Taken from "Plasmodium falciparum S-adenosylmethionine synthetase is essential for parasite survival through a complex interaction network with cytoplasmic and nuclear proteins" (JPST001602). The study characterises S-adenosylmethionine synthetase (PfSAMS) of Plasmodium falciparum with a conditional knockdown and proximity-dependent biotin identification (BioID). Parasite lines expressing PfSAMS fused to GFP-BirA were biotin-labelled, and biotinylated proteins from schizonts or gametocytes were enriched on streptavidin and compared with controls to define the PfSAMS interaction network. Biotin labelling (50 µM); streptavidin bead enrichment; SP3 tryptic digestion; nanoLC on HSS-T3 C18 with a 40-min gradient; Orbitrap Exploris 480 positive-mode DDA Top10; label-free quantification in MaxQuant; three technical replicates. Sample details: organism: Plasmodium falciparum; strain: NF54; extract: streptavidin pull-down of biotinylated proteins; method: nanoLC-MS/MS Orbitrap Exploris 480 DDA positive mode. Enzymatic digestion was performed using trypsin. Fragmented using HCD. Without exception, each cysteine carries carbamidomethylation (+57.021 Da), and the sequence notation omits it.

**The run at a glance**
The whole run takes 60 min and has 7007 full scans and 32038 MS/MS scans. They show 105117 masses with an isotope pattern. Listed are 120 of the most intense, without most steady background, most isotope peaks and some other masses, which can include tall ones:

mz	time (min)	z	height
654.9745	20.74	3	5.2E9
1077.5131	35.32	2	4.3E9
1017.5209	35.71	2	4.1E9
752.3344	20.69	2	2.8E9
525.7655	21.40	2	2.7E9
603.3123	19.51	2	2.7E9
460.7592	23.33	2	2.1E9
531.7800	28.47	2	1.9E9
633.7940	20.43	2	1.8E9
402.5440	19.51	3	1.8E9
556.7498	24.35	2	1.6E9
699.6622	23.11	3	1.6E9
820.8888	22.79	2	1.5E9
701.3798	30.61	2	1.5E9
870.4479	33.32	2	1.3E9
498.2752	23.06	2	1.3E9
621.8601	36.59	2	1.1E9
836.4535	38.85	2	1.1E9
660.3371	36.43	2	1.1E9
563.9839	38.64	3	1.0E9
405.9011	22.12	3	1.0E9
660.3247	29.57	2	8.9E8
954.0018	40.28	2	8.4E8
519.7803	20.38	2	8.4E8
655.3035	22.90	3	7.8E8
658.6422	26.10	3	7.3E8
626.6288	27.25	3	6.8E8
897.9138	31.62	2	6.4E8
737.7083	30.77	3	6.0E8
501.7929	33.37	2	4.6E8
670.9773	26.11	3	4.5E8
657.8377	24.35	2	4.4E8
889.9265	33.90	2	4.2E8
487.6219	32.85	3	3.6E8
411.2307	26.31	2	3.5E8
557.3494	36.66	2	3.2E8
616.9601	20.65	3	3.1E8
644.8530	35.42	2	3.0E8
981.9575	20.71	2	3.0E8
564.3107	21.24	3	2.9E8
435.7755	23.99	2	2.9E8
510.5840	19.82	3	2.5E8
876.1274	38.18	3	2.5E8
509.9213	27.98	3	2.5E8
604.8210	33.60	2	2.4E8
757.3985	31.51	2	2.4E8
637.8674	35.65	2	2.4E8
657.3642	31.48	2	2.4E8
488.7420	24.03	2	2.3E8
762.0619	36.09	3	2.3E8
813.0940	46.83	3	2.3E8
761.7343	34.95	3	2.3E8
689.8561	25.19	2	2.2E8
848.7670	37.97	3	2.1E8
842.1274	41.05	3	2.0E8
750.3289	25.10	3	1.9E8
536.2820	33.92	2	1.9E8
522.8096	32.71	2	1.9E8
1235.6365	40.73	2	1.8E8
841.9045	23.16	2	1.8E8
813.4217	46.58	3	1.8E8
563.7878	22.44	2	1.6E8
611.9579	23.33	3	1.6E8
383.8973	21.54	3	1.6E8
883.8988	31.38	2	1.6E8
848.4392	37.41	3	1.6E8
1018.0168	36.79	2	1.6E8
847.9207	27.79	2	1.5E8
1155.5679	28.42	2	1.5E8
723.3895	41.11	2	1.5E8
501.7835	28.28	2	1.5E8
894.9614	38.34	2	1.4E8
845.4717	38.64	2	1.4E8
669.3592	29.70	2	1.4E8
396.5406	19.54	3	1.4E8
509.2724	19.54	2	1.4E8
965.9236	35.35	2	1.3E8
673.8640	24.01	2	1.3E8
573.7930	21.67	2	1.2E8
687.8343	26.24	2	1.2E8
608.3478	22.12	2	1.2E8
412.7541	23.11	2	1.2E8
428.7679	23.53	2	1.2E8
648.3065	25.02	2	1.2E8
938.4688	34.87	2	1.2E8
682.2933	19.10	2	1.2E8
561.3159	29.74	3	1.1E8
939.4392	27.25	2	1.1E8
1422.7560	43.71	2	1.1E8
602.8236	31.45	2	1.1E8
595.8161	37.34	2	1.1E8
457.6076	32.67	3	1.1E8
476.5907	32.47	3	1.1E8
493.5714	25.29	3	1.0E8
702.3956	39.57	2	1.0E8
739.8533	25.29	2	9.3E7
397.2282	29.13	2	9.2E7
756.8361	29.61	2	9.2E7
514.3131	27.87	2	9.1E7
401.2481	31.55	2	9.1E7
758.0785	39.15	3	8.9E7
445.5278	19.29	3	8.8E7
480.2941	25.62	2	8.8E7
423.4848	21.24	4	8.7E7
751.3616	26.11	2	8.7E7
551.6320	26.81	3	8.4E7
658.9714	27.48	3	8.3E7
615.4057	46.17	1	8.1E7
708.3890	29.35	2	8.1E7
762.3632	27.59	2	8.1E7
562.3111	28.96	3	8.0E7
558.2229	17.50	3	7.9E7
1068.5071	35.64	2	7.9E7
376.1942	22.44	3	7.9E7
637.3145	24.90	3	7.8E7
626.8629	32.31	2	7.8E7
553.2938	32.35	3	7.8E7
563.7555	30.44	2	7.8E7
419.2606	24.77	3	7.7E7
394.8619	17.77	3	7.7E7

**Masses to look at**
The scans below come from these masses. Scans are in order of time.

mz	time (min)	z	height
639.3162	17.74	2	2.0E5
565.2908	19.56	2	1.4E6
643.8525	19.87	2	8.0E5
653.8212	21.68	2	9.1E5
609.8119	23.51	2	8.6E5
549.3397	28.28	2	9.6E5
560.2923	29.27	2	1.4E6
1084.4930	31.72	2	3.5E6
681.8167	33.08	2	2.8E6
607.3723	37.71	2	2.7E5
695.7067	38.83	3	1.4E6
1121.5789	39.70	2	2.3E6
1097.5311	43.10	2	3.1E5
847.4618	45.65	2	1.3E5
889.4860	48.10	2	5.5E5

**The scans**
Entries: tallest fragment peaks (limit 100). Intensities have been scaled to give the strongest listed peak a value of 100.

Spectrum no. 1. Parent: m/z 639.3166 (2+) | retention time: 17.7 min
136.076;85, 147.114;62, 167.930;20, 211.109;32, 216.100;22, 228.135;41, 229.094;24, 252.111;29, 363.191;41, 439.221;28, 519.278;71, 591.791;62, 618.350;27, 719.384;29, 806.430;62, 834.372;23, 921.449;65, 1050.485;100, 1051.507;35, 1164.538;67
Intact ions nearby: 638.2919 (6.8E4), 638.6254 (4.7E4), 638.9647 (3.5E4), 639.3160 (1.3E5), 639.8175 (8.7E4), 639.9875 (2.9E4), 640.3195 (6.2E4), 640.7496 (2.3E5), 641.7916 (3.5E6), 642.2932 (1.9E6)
Plausible peptides:
* INEDSTVGVTDK (0.99)
Fragment assignments: 147.114 = y1; 363.191 = y3; 519.278 = y5; 618.350 = y6; 719.384 = y7; 806.430 = y8; 921.449 = y9; 1050.485 = y10; 1164.538 = y11; 228.135 = b2; 211.109 = b2-NH3

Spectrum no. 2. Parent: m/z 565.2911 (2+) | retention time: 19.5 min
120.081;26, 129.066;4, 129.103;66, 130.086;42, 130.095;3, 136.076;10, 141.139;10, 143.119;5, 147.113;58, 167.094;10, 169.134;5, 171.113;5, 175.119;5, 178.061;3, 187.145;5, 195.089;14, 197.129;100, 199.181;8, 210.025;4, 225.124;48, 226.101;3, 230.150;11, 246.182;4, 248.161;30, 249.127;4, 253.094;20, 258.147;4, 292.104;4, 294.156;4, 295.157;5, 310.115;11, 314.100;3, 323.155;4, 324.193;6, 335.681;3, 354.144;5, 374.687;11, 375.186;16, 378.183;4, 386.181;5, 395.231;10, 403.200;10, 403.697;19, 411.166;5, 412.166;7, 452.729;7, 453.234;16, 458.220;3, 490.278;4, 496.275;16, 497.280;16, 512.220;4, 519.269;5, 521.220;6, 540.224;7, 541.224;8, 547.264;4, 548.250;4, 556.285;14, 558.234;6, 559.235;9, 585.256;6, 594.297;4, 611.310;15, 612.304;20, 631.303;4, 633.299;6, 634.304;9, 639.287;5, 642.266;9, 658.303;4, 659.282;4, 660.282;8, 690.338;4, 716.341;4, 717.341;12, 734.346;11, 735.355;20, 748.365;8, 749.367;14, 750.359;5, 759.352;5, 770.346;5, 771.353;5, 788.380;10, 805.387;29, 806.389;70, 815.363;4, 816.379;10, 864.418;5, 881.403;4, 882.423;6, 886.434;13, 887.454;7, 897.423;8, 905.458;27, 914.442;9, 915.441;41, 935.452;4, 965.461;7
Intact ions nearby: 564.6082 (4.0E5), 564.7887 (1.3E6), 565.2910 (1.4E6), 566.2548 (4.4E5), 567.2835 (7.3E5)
Plausible peptides:
* SQFRDTFTK (0.90)
Fragment assignments: 147.113 = y1; 248.161 = y2; 395.231 = y3; 496.275 = y4; 611.310 = y5; 519.269 = b4; 634.304 = b5; 735.355 = b6; 882.423 = b7; 129.103 = y1-H2O; 130.086 = y1-NH3; 230.150 = y2-H2O; 717.341 = b6-H2O; 864.418 = b7-H2O; 965.461 = b8-H2O; 556.285 = prec-H2O^2; 547.264 = int. QFRD; 120.081 = F immonium

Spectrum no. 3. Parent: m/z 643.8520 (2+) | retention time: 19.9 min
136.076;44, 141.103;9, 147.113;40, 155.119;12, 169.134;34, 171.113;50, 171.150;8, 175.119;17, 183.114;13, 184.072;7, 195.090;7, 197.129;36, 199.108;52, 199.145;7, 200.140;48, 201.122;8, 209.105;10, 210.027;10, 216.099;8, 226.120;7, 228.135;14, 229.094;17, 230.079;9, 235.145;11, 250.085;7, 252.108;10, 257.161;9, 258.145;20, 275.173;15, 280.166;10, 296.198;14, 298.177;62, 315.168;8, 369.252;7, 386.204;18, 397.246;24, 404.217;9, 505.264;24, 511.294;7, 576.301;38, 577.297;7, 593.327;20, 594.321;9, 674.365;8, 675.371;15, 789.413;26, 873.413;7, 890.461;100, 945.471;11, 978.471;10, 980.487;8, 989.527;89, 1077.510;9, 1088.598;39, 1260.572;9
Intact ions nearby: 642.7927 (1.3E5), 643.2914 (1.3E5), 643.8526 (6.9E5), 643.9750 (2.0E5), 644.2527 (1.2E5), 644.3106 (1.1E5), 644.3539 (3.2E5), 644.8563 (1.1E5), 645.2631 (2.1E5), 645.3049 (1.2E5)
Plausible peptides:
* TPVVTNVATEQK (0.99)
Fragment assignments: 147.113 = y1; 275.173 = y2; 404.217 = y3; 505.264 = y4; 576.301 = y5; 675.371 = y6; 789.413 = y7; 890.461 = y8; 989.527 = y9; 1088.598 = y10; 593.327 = y11^2; 199.108 = b2; 298.177 = b3; 397.246 = b4; 257.161 = y2-H2O; 258.145 = y2-NH3; 386.204 = y3-H2O; 280.166 = b3-H2O; 594.321 = b6-H2O; 171.113 = a2; 369.252 = a4; 169.134 = int. PV-CO; 171.150 = int. VV-CO; 183.114 = int. VT-H2O; 197.129 = int. PV; 199.145 = int. VV; 201.122 = int. VT; 216.099 = int. TN; 296.198 = int. PVV; 315.168 = int. VTN

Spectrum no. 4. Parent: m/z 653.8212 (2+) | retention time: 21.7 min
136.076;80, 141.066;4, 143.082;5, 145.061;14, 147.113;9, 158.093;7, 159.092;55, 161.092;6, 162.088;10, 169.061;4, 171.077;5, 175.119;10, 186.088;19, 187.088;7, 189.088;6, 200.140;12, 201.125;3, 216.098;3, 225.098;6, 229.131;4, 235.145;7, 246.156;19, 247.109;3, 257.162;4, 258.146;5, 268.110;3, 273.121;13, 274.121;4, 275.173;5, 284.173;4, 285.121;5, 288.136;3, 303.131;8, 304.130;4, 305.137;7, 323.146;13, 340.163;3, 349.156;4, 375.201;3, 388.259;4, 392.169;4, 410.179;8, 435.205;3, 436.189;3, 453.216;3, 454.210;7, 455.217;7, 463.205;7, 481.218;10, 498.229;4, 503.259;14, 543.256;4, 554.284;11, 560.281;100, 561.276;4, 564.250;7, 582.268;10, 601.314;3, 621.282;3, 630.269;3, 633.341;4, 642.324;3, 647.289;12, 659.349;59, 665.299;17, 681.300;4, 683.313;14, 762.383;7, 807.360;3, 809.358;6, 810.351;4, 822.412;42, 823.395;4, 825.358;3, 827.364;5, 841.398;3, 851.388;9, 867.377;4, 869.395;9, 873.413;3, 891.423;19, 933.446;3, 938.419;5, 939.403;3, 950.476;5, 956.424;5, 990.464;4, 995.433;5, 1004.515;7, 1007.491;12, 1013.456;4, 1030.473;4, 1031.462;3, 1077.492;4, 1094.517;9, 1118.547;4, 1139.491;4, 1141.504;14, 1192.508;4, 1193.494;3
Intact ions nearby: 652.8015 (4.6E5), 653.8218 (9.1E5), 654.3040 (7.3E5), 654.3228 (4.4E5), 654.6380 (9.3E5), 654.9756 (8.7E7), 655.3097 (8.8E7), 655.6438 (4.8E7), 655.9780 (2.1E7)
Plausible peptides:
* STNIEENMIQK (0.90)
Fragment assignments: 147.113 = y1; 275.173 = y2; 388.259 = y3; 633.341 = y5; 762.383 = y6; 891.423 = y7; 1004.515 = y8; 1118.547 = y9; 189.088 = b2; 303.131 = b3; 257.162 = y2-H2O; 258.146 = y2-NH3; 873.413 = y7-H2O; 171.077 = b2-H2O; 285.121 = b3-H2O; 161.092 = a2

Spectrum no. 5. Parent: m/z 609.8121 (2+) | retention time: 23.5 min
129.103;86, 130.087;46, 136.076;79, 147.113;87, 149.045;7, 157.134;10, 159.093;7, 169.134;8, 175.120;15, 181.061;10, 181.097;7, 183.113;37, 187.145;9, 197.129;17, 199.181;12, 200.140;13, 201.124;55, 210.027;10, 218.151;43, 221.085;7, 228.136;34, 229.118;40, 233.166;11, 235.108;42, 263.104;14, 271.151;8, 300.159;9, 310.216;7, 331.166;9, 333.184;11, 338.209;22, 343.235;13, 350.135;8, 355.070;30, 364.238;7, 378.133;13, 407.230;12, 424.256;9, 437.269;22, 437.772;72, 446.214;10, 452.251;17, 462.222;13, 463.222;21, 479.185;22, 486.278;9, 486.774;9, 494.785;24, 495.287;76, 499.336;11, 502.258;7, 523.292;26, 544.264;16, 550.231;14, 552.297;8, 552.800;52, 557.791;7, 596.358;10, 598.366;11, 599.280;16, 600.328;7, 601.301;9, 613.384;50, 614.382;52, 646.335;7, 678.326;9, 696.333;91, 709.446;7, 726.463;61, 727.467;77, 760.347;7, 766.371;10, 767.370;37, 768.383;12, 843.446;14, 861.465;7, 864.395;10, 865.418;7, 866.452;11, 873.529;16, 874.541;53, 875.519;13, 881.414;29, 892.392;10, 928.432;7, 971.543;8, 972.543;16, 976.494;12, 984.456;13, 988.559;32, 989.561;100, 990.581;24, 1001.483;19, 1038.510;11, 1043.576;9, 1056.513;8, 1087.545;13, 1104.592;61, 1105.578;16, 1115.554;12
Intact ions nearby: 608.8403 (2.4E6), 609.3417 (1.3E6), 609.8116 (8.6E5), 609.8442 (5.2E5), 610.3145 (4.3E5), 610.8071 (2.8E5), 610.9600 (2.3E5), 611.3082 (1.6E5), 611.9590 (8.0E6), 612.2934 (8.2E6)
Plausible peptides:
* (pyro)-QLLNAPHEDAK (0.99)
Fragment assignments: 147.113 = y1; 218.151 = y2; 462.222 = y4; 599.280 = y5; 696.333 = y6; 767.370 = y7; 881.414 = y8; 338.209 = b3; 452.251 = b4; 523.292 = b5; 129.103 = y1-H2O; 130.087 = y1-NH3; 200.140 = y2-H2O; 201.124 = y2-NH3; 678.326 = y6-H2O; 864.395 = y8-NH3; 976.494 = y9-H2O; 197.129 = a2; 310.216 = a3; 424.256 = a4; 601.301 = prec-NH3^2; 550.231 = int. PHEDA

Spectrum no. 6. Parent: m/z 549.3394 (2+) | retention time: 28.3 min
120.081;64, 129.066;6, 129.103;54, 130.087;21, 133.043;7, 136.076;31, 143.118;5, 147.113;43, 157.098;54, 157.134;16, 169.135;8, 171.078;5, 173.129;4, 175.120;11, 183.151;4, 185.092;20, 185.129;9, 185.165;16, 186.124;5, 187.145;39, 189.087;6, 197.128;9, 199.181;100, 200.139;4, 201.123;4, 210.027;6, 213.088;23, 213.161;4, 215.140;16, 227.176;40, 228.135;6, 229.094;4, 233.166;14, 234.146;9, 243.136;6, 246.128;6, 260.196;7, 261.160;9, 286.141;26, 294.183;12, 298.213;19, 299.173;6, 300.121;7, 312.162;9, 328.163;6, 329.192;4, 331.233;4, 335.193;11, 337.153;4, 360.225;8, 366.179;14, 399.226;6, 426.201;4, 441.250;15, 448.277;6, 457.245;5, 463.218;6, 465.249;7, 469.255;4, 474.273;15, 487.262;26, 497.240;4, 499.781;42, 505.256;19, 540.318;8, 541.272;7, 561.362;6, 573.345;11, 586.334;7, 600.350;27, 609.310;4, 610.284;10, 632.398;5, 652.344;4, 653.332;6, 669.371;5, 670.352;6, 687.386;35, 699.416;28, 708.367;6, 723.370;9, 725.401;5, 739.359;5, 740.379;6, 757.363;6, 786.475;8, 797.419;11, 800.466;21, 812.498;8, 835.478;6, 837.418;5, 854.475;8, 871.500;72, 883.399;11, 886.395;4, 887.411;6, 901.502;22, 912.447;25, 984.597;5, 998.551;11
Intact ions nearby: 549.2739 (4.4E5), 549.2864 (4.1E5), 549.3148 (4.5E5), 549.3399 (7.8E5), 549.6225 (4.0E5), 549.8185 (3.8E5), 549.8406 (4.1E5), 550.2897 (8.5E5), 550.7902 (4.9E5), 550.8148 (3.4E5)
Plausible peptides:
* LIALNVNNVK (0.99)
Fragment assignments: 147.113 = y1; 360.225 = y3; 474.273 = y4; 573.345 = y5; 687.386 = y6; 800.466 = y7; 871.500 = y8; 984.597 = y9; 227.176 = b2; 298.213 = b3; 129.103 = y1-H2O; 130.087 = y1-NH3; 457.245 = y4-NH3; 670.352 = y6-NH3; 854.475 = y8-NH3; 835.478 = b8-NH3; 199.181 = a2; 299.173 = int. ALN; 328.163 = int. NVN; 441.250 = int. LNVN
Apparently also in the isolation window: DLHVYEEQALITSK, charge 3, m/z 549.29; its peaks: 234.146 = y2; 335.193 = y3; 366.179 = b3; 448.277 = y4; 465.249 = b4; 561.362 = y5; 632.398 = y6; 886.395 = b7

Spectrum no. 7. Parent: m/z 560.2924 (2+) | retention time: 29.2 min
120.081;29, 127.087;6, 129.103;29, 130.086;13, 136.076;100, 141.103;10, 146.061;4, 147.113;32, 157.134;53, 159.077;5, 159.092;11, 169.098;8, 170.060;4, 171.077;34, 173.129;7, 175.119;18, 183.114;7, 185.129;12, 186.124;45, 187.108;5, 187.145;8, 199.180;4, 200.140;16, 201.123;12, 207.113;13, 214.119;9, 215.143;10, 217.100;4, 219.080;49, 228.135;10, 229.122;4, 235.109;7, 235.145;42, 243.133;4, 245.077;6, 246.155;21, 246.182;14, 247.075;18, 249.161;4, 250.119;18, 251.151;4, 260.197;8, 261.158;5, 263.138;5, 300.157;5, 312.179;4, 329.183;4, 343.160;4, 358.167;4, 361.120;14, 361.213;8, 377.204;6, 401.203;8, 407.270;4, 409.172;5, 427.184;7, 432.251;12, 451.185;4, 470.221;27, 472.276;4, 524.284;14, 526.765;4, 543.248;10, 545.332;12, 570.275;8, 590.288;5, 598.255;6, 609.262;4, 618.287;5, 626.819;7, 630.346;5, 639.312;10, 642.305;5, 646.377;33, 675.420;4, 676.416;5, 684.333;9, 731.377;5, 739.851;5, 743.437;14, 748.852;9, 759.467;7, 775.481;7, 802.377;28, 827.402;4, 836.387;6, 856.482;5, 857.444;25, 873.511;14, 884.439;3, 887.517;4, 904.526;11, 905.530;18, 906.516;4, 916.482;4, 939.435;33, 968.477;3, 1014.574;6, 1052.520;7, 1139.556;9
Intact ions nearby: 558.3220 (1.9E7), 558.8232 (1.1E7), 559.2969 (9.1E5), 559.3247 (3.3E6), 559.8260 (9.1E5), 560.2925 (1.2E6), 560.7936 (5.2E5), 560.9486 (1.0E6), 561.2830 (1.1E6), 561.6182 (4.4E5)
Plausible peptides:
* DMNITIADVK (0.99)
Fragment assignments: 147.113 = y1; 246.182 = y2; 361.213 = y3; 432.251 = y4; 545.332 = y5; 646.377 = y6; 759.467 = y7; 873.511 = y8; 247.075 = b2; 361.120 = b3; 129.103 = y1-H2O; 130.086 = y1-NH3; 856.482 = y8-NH3; 219.080 = a2
Apparently also in the isolation window: ALEDLSIHYDYSVR, charge 3, m/z 560.95; its peaks: 175.119 = y1; 185.129 = b2; 524.284 = y4; 639.312 = y5; 802.377 = y6; 939.435 = y7; 1052.520 = y8; 1139.556 = y9

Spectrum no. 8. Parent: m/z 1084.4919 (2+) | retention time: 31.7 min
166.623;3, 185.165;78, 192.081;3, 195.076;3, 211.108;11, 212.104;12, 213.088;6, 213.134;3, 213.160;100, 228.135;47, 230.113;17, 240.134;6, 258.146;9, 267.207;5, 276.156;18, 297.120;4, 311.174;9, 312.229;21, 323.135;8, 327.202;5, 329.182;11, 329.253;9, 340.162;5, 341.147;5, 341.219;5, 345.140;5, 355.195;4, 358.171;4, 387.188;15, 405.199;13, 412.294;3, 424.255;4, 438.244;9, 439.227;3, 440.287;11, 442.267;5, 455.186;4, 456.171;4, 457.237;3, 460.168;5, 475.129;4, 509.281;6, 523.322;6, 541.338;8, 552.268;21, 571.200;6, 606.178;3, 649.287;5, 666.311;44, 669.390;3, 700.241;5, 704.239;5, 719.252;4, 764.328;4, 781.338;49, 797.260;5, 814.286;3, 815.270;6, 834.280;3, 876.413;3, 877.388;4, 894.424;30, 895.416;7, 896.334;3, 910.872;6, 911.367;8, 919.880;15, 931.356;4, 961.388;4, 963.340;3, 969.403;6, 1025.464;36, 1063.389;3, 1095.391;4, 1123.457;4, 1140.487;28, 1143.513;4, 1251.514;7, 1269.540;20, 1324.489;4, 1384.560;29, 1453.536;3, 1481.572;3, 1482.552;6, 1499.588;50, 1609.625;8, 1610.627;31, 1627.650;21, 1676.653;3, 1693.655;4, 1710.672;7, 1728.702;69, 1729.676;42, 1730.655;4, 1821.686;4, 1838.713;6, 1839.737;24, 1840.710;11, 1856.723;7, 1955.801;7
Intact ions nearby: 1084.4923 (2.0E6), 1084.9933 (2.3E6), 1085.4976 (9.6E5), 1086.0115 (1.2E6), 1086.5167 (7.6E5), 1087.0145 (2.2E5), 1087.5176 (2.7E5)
Plausible peptides:
* LVVQTQDDEDMLDNFEEK (0.99)
Fragment assignments: 276.156 = y2; 405.199 = y3; 552.268 = y4; 666.311 = y5; 781.338 = y6; 894.424 = y7; 1025.464 = y8; 1140.487 = y9; 1269.540 = y10; 1384.560 = y11; 1499.588 = y12; 1627.650 = y13; 1728.702 = y14; 213.160 = b2; 312.229 = b3; 440.287 = b4; 541.338 = b5; 669.390 = b6; 1143.513 = b10; 258.146 = y2-H2O; 387.188 = y3-H2O; 649.287 = y5-NH3; 876.413 = y7-H2O; 877.388 = y7-NH3; 1123.457 = y9-NH3; 1251.514 = y10-H2O; 1481.572 = y12-H2O; 1482.552 = y12-NH3; 1609.625 = y13-H2O; 1610.627 = y13-NH3; 1710.672 = y14-H2O; 1839.737 = y15-NH3; 919.880 = y15-H2O^2; 969.403 = y16-H2O^2; 523.322 = b5-H2O; 185.165 = a2; 412.294 = a4; 212.104 = int. QT-H2O; 228.135 = int. VQ; 230.113 = int. QT; 311.174 = int. VQT-H2O; 327.202 = int. VVQ; 329.182 = int. VQT; 340.162 = int. QTQ-H2O; 345.140 = int. TQD; 358.171 = int. QTQ; 460.168 = int. TQDD; 475.129 = int. DDED

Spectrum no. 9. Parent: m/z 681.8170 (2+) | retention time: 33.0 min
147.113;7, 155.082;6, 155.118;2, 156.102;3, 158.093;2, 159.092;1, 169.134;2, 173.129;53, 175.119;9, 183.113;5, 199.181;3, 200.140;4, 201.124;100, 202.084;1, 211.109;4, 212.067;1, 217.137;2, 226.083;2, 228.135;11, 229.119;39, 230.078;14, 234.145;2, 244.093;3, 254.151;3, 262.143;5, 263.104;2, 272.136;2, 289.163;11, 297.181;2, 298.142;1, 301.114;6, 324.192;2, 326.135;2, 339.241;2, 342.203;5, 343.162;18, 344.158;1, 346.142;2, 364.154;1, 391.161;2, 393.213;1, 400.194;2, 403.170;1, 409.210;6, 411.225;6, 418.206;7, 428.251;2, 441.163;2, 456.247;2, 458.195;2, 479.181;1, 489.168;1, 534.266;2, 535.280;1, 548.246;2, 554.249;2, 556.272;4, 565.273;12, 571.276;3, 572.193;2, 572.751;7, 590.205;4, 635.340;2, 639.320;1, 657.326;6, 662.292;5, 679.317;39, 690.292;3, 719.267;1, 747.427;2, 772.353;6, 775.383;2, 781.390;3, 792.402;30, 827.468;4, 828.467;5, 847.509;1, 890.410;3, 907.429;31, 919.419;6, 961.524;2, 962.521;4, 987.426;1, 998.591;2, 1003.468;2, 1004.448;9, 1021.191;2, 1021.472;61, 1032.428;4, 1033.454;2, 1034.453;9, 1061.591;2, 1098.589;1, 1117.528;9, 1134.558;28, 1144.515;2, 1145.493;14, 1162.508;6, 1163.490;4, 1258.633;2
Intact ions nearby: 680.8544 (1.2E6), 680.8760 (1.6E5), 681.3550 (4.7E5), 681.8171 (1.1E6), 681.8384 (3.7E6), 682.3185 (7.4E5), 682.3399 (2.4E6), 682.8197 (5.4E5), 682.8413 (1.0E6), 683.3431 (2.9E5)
Plausible peptides:
* TVQDFDTFFDK (0.99)
Fragment assignments: 147.113 = y1; 262.143 = y2; 409.210 = y3; 556.272 = y4; 657.326 = y5; 772.353 = y6; 919.419 = y7; 1034.453 = y8; 1162.508 = y9; 201.124 = b2; 639.320 = y5-H2O; 572.751 = y9-H2O^2; 183.113 = b2-H2O; 173.129 = a2; 343.162 = int. VQD; 346.142 = int. FDT-H2O; 364.154 = int. FDT; 391.161 = int. QDF; 479.181 = int. DFDT

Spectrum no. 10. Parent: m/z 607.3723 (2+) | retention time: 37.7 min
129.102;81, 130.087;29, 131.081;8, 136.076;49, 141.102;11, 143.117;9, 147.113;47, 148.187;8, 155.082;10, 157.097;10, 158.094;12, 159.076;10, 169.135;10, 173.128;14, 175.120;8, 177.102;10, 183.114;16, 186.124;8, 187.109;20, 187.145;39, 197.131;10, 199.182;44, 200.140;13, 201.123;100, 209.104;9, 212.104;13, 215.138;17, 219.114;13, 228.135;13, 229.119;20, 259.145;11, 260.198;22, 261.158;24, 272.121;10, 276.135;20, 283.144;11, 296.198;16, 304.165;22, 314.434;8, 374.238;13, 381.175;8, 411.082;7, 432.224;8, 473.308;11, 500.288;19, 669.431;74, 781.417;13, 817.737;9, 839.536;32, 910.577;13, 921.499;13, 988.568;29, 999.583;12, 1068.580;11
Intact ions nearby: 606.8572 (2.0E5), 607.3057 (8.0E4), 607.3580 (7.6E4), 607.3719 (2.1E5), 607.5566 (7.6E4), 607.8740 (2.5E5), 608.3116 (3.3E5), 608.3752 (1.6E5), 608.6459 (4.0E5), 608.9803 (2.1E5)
Plausible peptides:
* GVFAGIPVVIGGK (0.99)
Fragment assignments: 147.113 = y1; 261.158 = y3; 374.238 = y4; 473.308 = y5; 669.431 = y7; 839.536 = y9; 910.577 = y10; 157.097 = b2; 304.165 = b3; 432.224 = b5; 130.087 = y1-NH3; 186.124 = y2-H2O; 187.109 = y2-NH3; 129.102 = a2; 228.135 = int. IGG; 276.135 = int. FAG; 296.198 = int. PVV

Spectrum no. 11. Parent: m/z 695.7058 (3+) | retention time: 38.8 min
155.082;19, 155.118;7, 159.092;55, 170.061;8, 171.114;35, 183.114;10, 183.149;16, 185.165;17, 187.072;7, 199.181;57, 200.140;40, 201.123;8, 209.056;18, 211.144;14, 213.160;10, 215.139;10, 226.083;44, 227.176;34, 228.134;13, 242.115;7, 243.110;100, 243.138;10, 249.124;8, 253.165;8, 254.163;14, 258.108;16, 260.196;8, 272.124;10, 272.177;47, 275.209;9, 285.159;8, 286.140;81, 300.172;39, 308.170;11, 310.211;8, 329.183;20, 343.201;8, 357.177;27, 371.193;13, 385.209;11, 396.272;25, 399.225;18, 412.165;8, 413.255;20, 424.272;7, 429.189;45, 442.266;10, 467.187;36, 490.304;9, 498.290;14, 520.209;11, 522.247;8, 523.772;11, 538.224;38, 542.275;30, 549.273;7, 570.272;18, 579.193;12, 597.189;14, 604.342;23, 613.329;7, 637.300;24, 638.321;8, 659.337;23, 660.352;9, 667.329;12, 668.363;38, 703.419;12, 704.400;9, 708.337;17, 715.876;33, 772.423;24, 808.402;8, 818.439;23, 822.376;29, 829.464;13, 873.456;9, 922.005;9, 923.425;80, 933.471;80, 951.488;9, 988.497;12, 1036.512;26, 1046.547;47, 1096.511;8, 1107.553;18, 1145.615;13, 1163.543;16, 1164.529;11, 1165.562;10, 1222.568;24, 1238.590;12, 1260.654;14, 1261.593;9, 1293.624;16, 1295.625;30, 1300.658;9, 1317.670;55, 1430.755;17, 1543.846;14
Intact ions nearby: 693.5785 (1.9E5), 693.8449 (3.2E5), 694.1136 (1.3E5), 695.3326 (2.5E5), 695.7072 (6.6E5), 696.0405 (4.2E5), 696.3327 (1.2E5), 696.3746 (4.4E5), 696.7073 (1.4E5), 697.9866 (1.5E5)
Plausible peptides:
* NQWILIGDVIDDVNTNKK (0.99)
Fragment assignments: 275.209 = y2; 490.304 = y4; 604.342 = y5; 703.419 = y6; 818.439 = y7; 933.471 = y8; 1046.547 = y9; 523.772 = y9^2; 1145.615 = y10; 1260.654 = y11; 1317.670 = y12; 659.337 = y12^2; 1430.755 = y13; 715.876 = y13^2; 1543.846 = y14; 772.423 = y14^2; 922.005 = y16^2; 243.110 = b2; 429.189 = b3; 542.275 = b4; 343.201 = y6-H2O^2; 1300.658 = y12-NH3; 226.083 = b2-NH3; 412.165 = b3-NH3; 638.321 = b5-NH3; 272.124 = int. GDV; 286.140 = int. IGD; 385.209 = int. IGDV; 399.225 = int. LIGD; 413.255 = int. WIL; 159.092 = W immonium

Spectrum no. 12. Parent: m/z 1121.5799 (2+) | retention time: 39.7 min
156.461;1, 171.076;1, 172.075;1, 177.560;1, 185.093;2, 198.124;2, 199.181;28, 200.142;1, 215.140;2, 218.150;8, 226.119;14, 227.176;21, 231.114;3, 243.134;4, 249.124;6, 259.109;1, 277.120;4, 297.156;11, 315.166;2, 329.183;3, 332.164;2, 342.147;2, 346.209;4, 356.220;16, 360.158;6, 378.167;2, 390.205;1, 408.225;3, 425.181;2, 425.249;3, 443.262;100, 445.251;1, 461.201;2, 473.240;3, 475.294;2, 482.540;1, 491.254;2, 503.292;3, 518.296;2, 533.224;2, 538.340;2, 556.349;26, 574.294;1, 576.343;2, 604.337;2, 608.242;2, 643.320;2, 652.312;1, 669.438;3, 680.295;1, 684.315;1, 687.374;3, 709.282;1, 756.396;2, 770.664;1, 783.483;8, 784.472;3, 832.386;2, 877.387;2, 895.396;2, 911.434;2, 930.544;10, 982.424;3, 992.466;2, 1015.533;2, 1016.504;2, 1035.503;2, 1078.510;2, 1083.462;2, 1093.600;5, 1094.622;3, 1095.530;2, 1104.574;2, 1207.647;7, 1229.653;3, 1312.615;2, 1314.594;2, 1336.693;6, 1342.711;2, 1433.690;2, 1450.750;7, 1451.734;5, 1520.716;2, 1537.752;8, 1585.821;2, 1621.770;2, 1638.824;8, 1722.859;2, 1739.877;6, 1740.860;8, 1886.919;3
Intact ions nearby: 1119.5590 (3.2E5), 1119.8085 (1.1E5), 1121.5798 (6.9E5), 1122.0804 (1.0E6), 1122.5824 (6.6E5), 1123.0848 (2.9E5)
Plausible peptides:
* LIEFTTSNENYFNILPQAK (0.99)
Fragment assignments: 218.150 = y2; 346.209 = y3; 443.262 = y4; 556.349 = y5; 669.438 = y6; 783.483 = y7; 930.544 = y8; 1093.600 = y9; 1207.647 = y10; 1336.693 = y11; 1450.750 = y12; 1537.752 = y13; 1638.824 = y14; 1739.877 = y15; 1886.919 = y16; 227.176 = b2; 356.220 = b3; 503.292 = b4; 604.337 = b5; 1035.503 = b9; 1312.615 = b11; 200.142 = y2-H2O; 329.183 = y3-NH3; 425.249 = y4-H2O; 1433.690 = y12-NH3; 1520.716 = y13-NH3; 1621.770 = y14-NH3; 1722.859 = y15-NH3; 687.374 = b6-H2O; 199.181 = a2; 475.294 = a4; 576.343 = a5; 198.124 = int. PQ-CO; 215.140 = int. IE-CO; 226.119 = int. PQ; 231.114 = int. FT-H2O; 243.134 = int. IE; 249.124 = int. FT; 259.109 = int. EF-H2O; 277.120 = int. EF; 297.156 = int. PQA; 360.158 = int. EFT-H2O; 378.167 = int. EFT; 390.205 = int. IEF; 425.181 = int. NYF; 491.254 = int. IEFT

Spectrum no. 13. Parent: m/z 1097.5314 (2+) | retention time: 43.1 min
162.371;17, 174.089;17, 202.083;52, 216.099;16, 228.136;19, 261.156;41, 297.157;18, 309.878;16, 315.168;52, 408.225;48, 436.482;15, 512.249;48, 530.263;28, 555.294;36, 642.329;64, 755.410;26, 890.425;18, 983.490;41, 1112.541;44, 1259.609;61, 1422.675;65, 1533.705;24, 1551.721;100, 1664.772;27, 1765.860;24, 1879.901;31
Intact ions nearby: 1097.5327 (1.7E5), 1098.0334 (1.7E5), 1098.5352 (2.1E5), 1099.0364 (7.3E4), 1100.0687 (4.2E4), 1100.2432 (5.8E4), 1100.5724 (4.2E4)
Plausible peptides:
* NSLNTIEYFENNLSFFNK (0.99)
Fragment assignments: 261.156 = y2; 408.225 = y3; 555.294 = y4; 642.329 = y5; 755.410 = y6; 983.490 = y8; 1112.541 = y9; 1259.609 = y10; 1422.675 = y11; 1551.721 = y12; 1765.860 = y14; 1879.901 = y15; 202.083 = b2; 315.168 = b3; 530.263 = b5; 1533.705 = y12-H2O; 297.157 = b3-H2O; 512.249 = b5-H2O; 174.089 = a2; 216.099 = int. NT; 228.136 = int. LN

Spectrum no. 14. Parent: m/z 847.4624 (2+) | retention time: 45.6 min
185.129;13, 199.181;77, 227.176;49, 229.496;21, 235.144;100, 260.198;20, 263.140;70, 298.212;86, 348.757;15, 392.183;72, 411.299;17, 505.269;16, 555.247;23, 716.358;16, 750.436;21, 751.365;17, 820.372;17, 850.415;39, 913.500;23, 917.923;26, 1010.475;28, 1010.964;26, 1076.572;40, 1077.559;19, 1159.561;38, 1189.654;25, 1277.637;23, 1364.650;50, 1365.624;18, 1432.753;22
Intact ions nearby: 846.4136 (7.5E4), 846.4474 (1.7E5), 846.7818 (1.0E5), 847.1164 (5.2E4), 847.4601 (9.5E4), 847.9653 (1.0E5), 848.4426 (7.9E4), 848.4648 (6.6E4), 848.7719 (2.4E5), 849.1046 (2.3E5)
Plausible peptides:
* YVEILYYYIDVIK (0.99)
Fragment assignments: 260.198 = y2; 750.436 = y6; 913.500 = y7; 1076.572 = y8; 1189.654 = y9; 263.140 = b2; 392.183 = b3; 505.269 = b4; 235.144 = a2; 555.247 = int. YYID
Apparently also in the isolation window: LIALLANGEFHSGEQLGETLGMSR, charge 3, m/z 848.44; its peaks: 227.176 = b2; 298.212 = b3; 411.299 = b4; 850.415 = y8; 1364.650 = y13

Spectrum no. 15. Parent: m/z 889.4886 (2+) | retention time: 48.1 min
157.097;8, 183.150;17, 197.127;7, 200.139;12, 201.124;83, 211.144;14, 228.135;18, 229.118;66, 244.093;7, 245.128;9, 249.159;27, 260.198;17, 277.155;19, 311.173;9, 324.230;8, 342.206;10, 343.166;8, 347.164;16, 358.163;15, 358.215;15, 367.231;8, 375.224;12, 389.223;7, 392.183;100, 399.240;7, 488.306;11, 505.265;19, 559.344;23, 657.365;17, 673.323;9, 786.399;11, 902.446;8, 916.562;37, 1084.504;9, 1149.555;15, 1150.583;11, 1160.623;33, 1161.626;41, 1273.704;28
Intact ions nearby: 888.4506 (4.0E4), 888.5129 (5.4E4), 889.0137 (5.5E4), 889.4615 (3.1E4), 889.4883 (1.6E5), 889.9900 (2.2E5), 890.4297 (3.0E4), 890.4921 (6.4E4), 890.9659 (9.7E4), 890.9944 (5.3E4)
Plausible peptides:
* DIYILDEPFIALDIK (0.99)
Fragment assignments: 260.198 = y2; 375.224 = y3; 488.306 = y4; 559.344 = y5; 916.562 = y8; 1160.623 = y10; 1273.704 = y11; 229.118 = b2; 392.183 = b3; 505.265 = b4; 201.124 = a2; 245.128 = int. PF; 249.159 = int. IY-CO; 277.155 = int. IY; 358.163 = int. LDE; 358.215 = int. PFI; 657.365 = int. PFIALD; 1161.626 = y10 isotope

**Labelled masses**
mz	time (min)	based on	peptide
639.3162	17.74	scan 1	INEDSTVGVTDK
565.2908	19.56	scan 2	SQFRDTFTK
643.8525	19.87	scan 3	TPVVTNVATEQK
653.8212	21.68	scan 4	STNIEENMIQK
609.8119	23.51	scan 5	(pyro)-QLLNAPHEDAK
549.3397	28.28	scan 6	LIALNVNNVK
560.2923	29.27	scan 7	DMNITIADVK
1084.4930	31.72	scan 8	LVVQTQDDEDMLDNFEEK
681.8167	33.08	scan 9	TVQDFDTFFDK
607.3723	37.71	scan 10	GVFAGIPVVIGGK
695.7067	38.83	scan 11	NQWILIGDVIDDVNTNKK
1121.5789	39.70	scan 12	LIEFTTSNENYFNILPQAK
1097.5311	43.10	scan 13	NSLNTIEYFENNLSFFNK
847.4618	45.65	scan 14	YVEILYYYIDVIK
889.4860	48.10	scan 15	DIYILDEPFIALDIK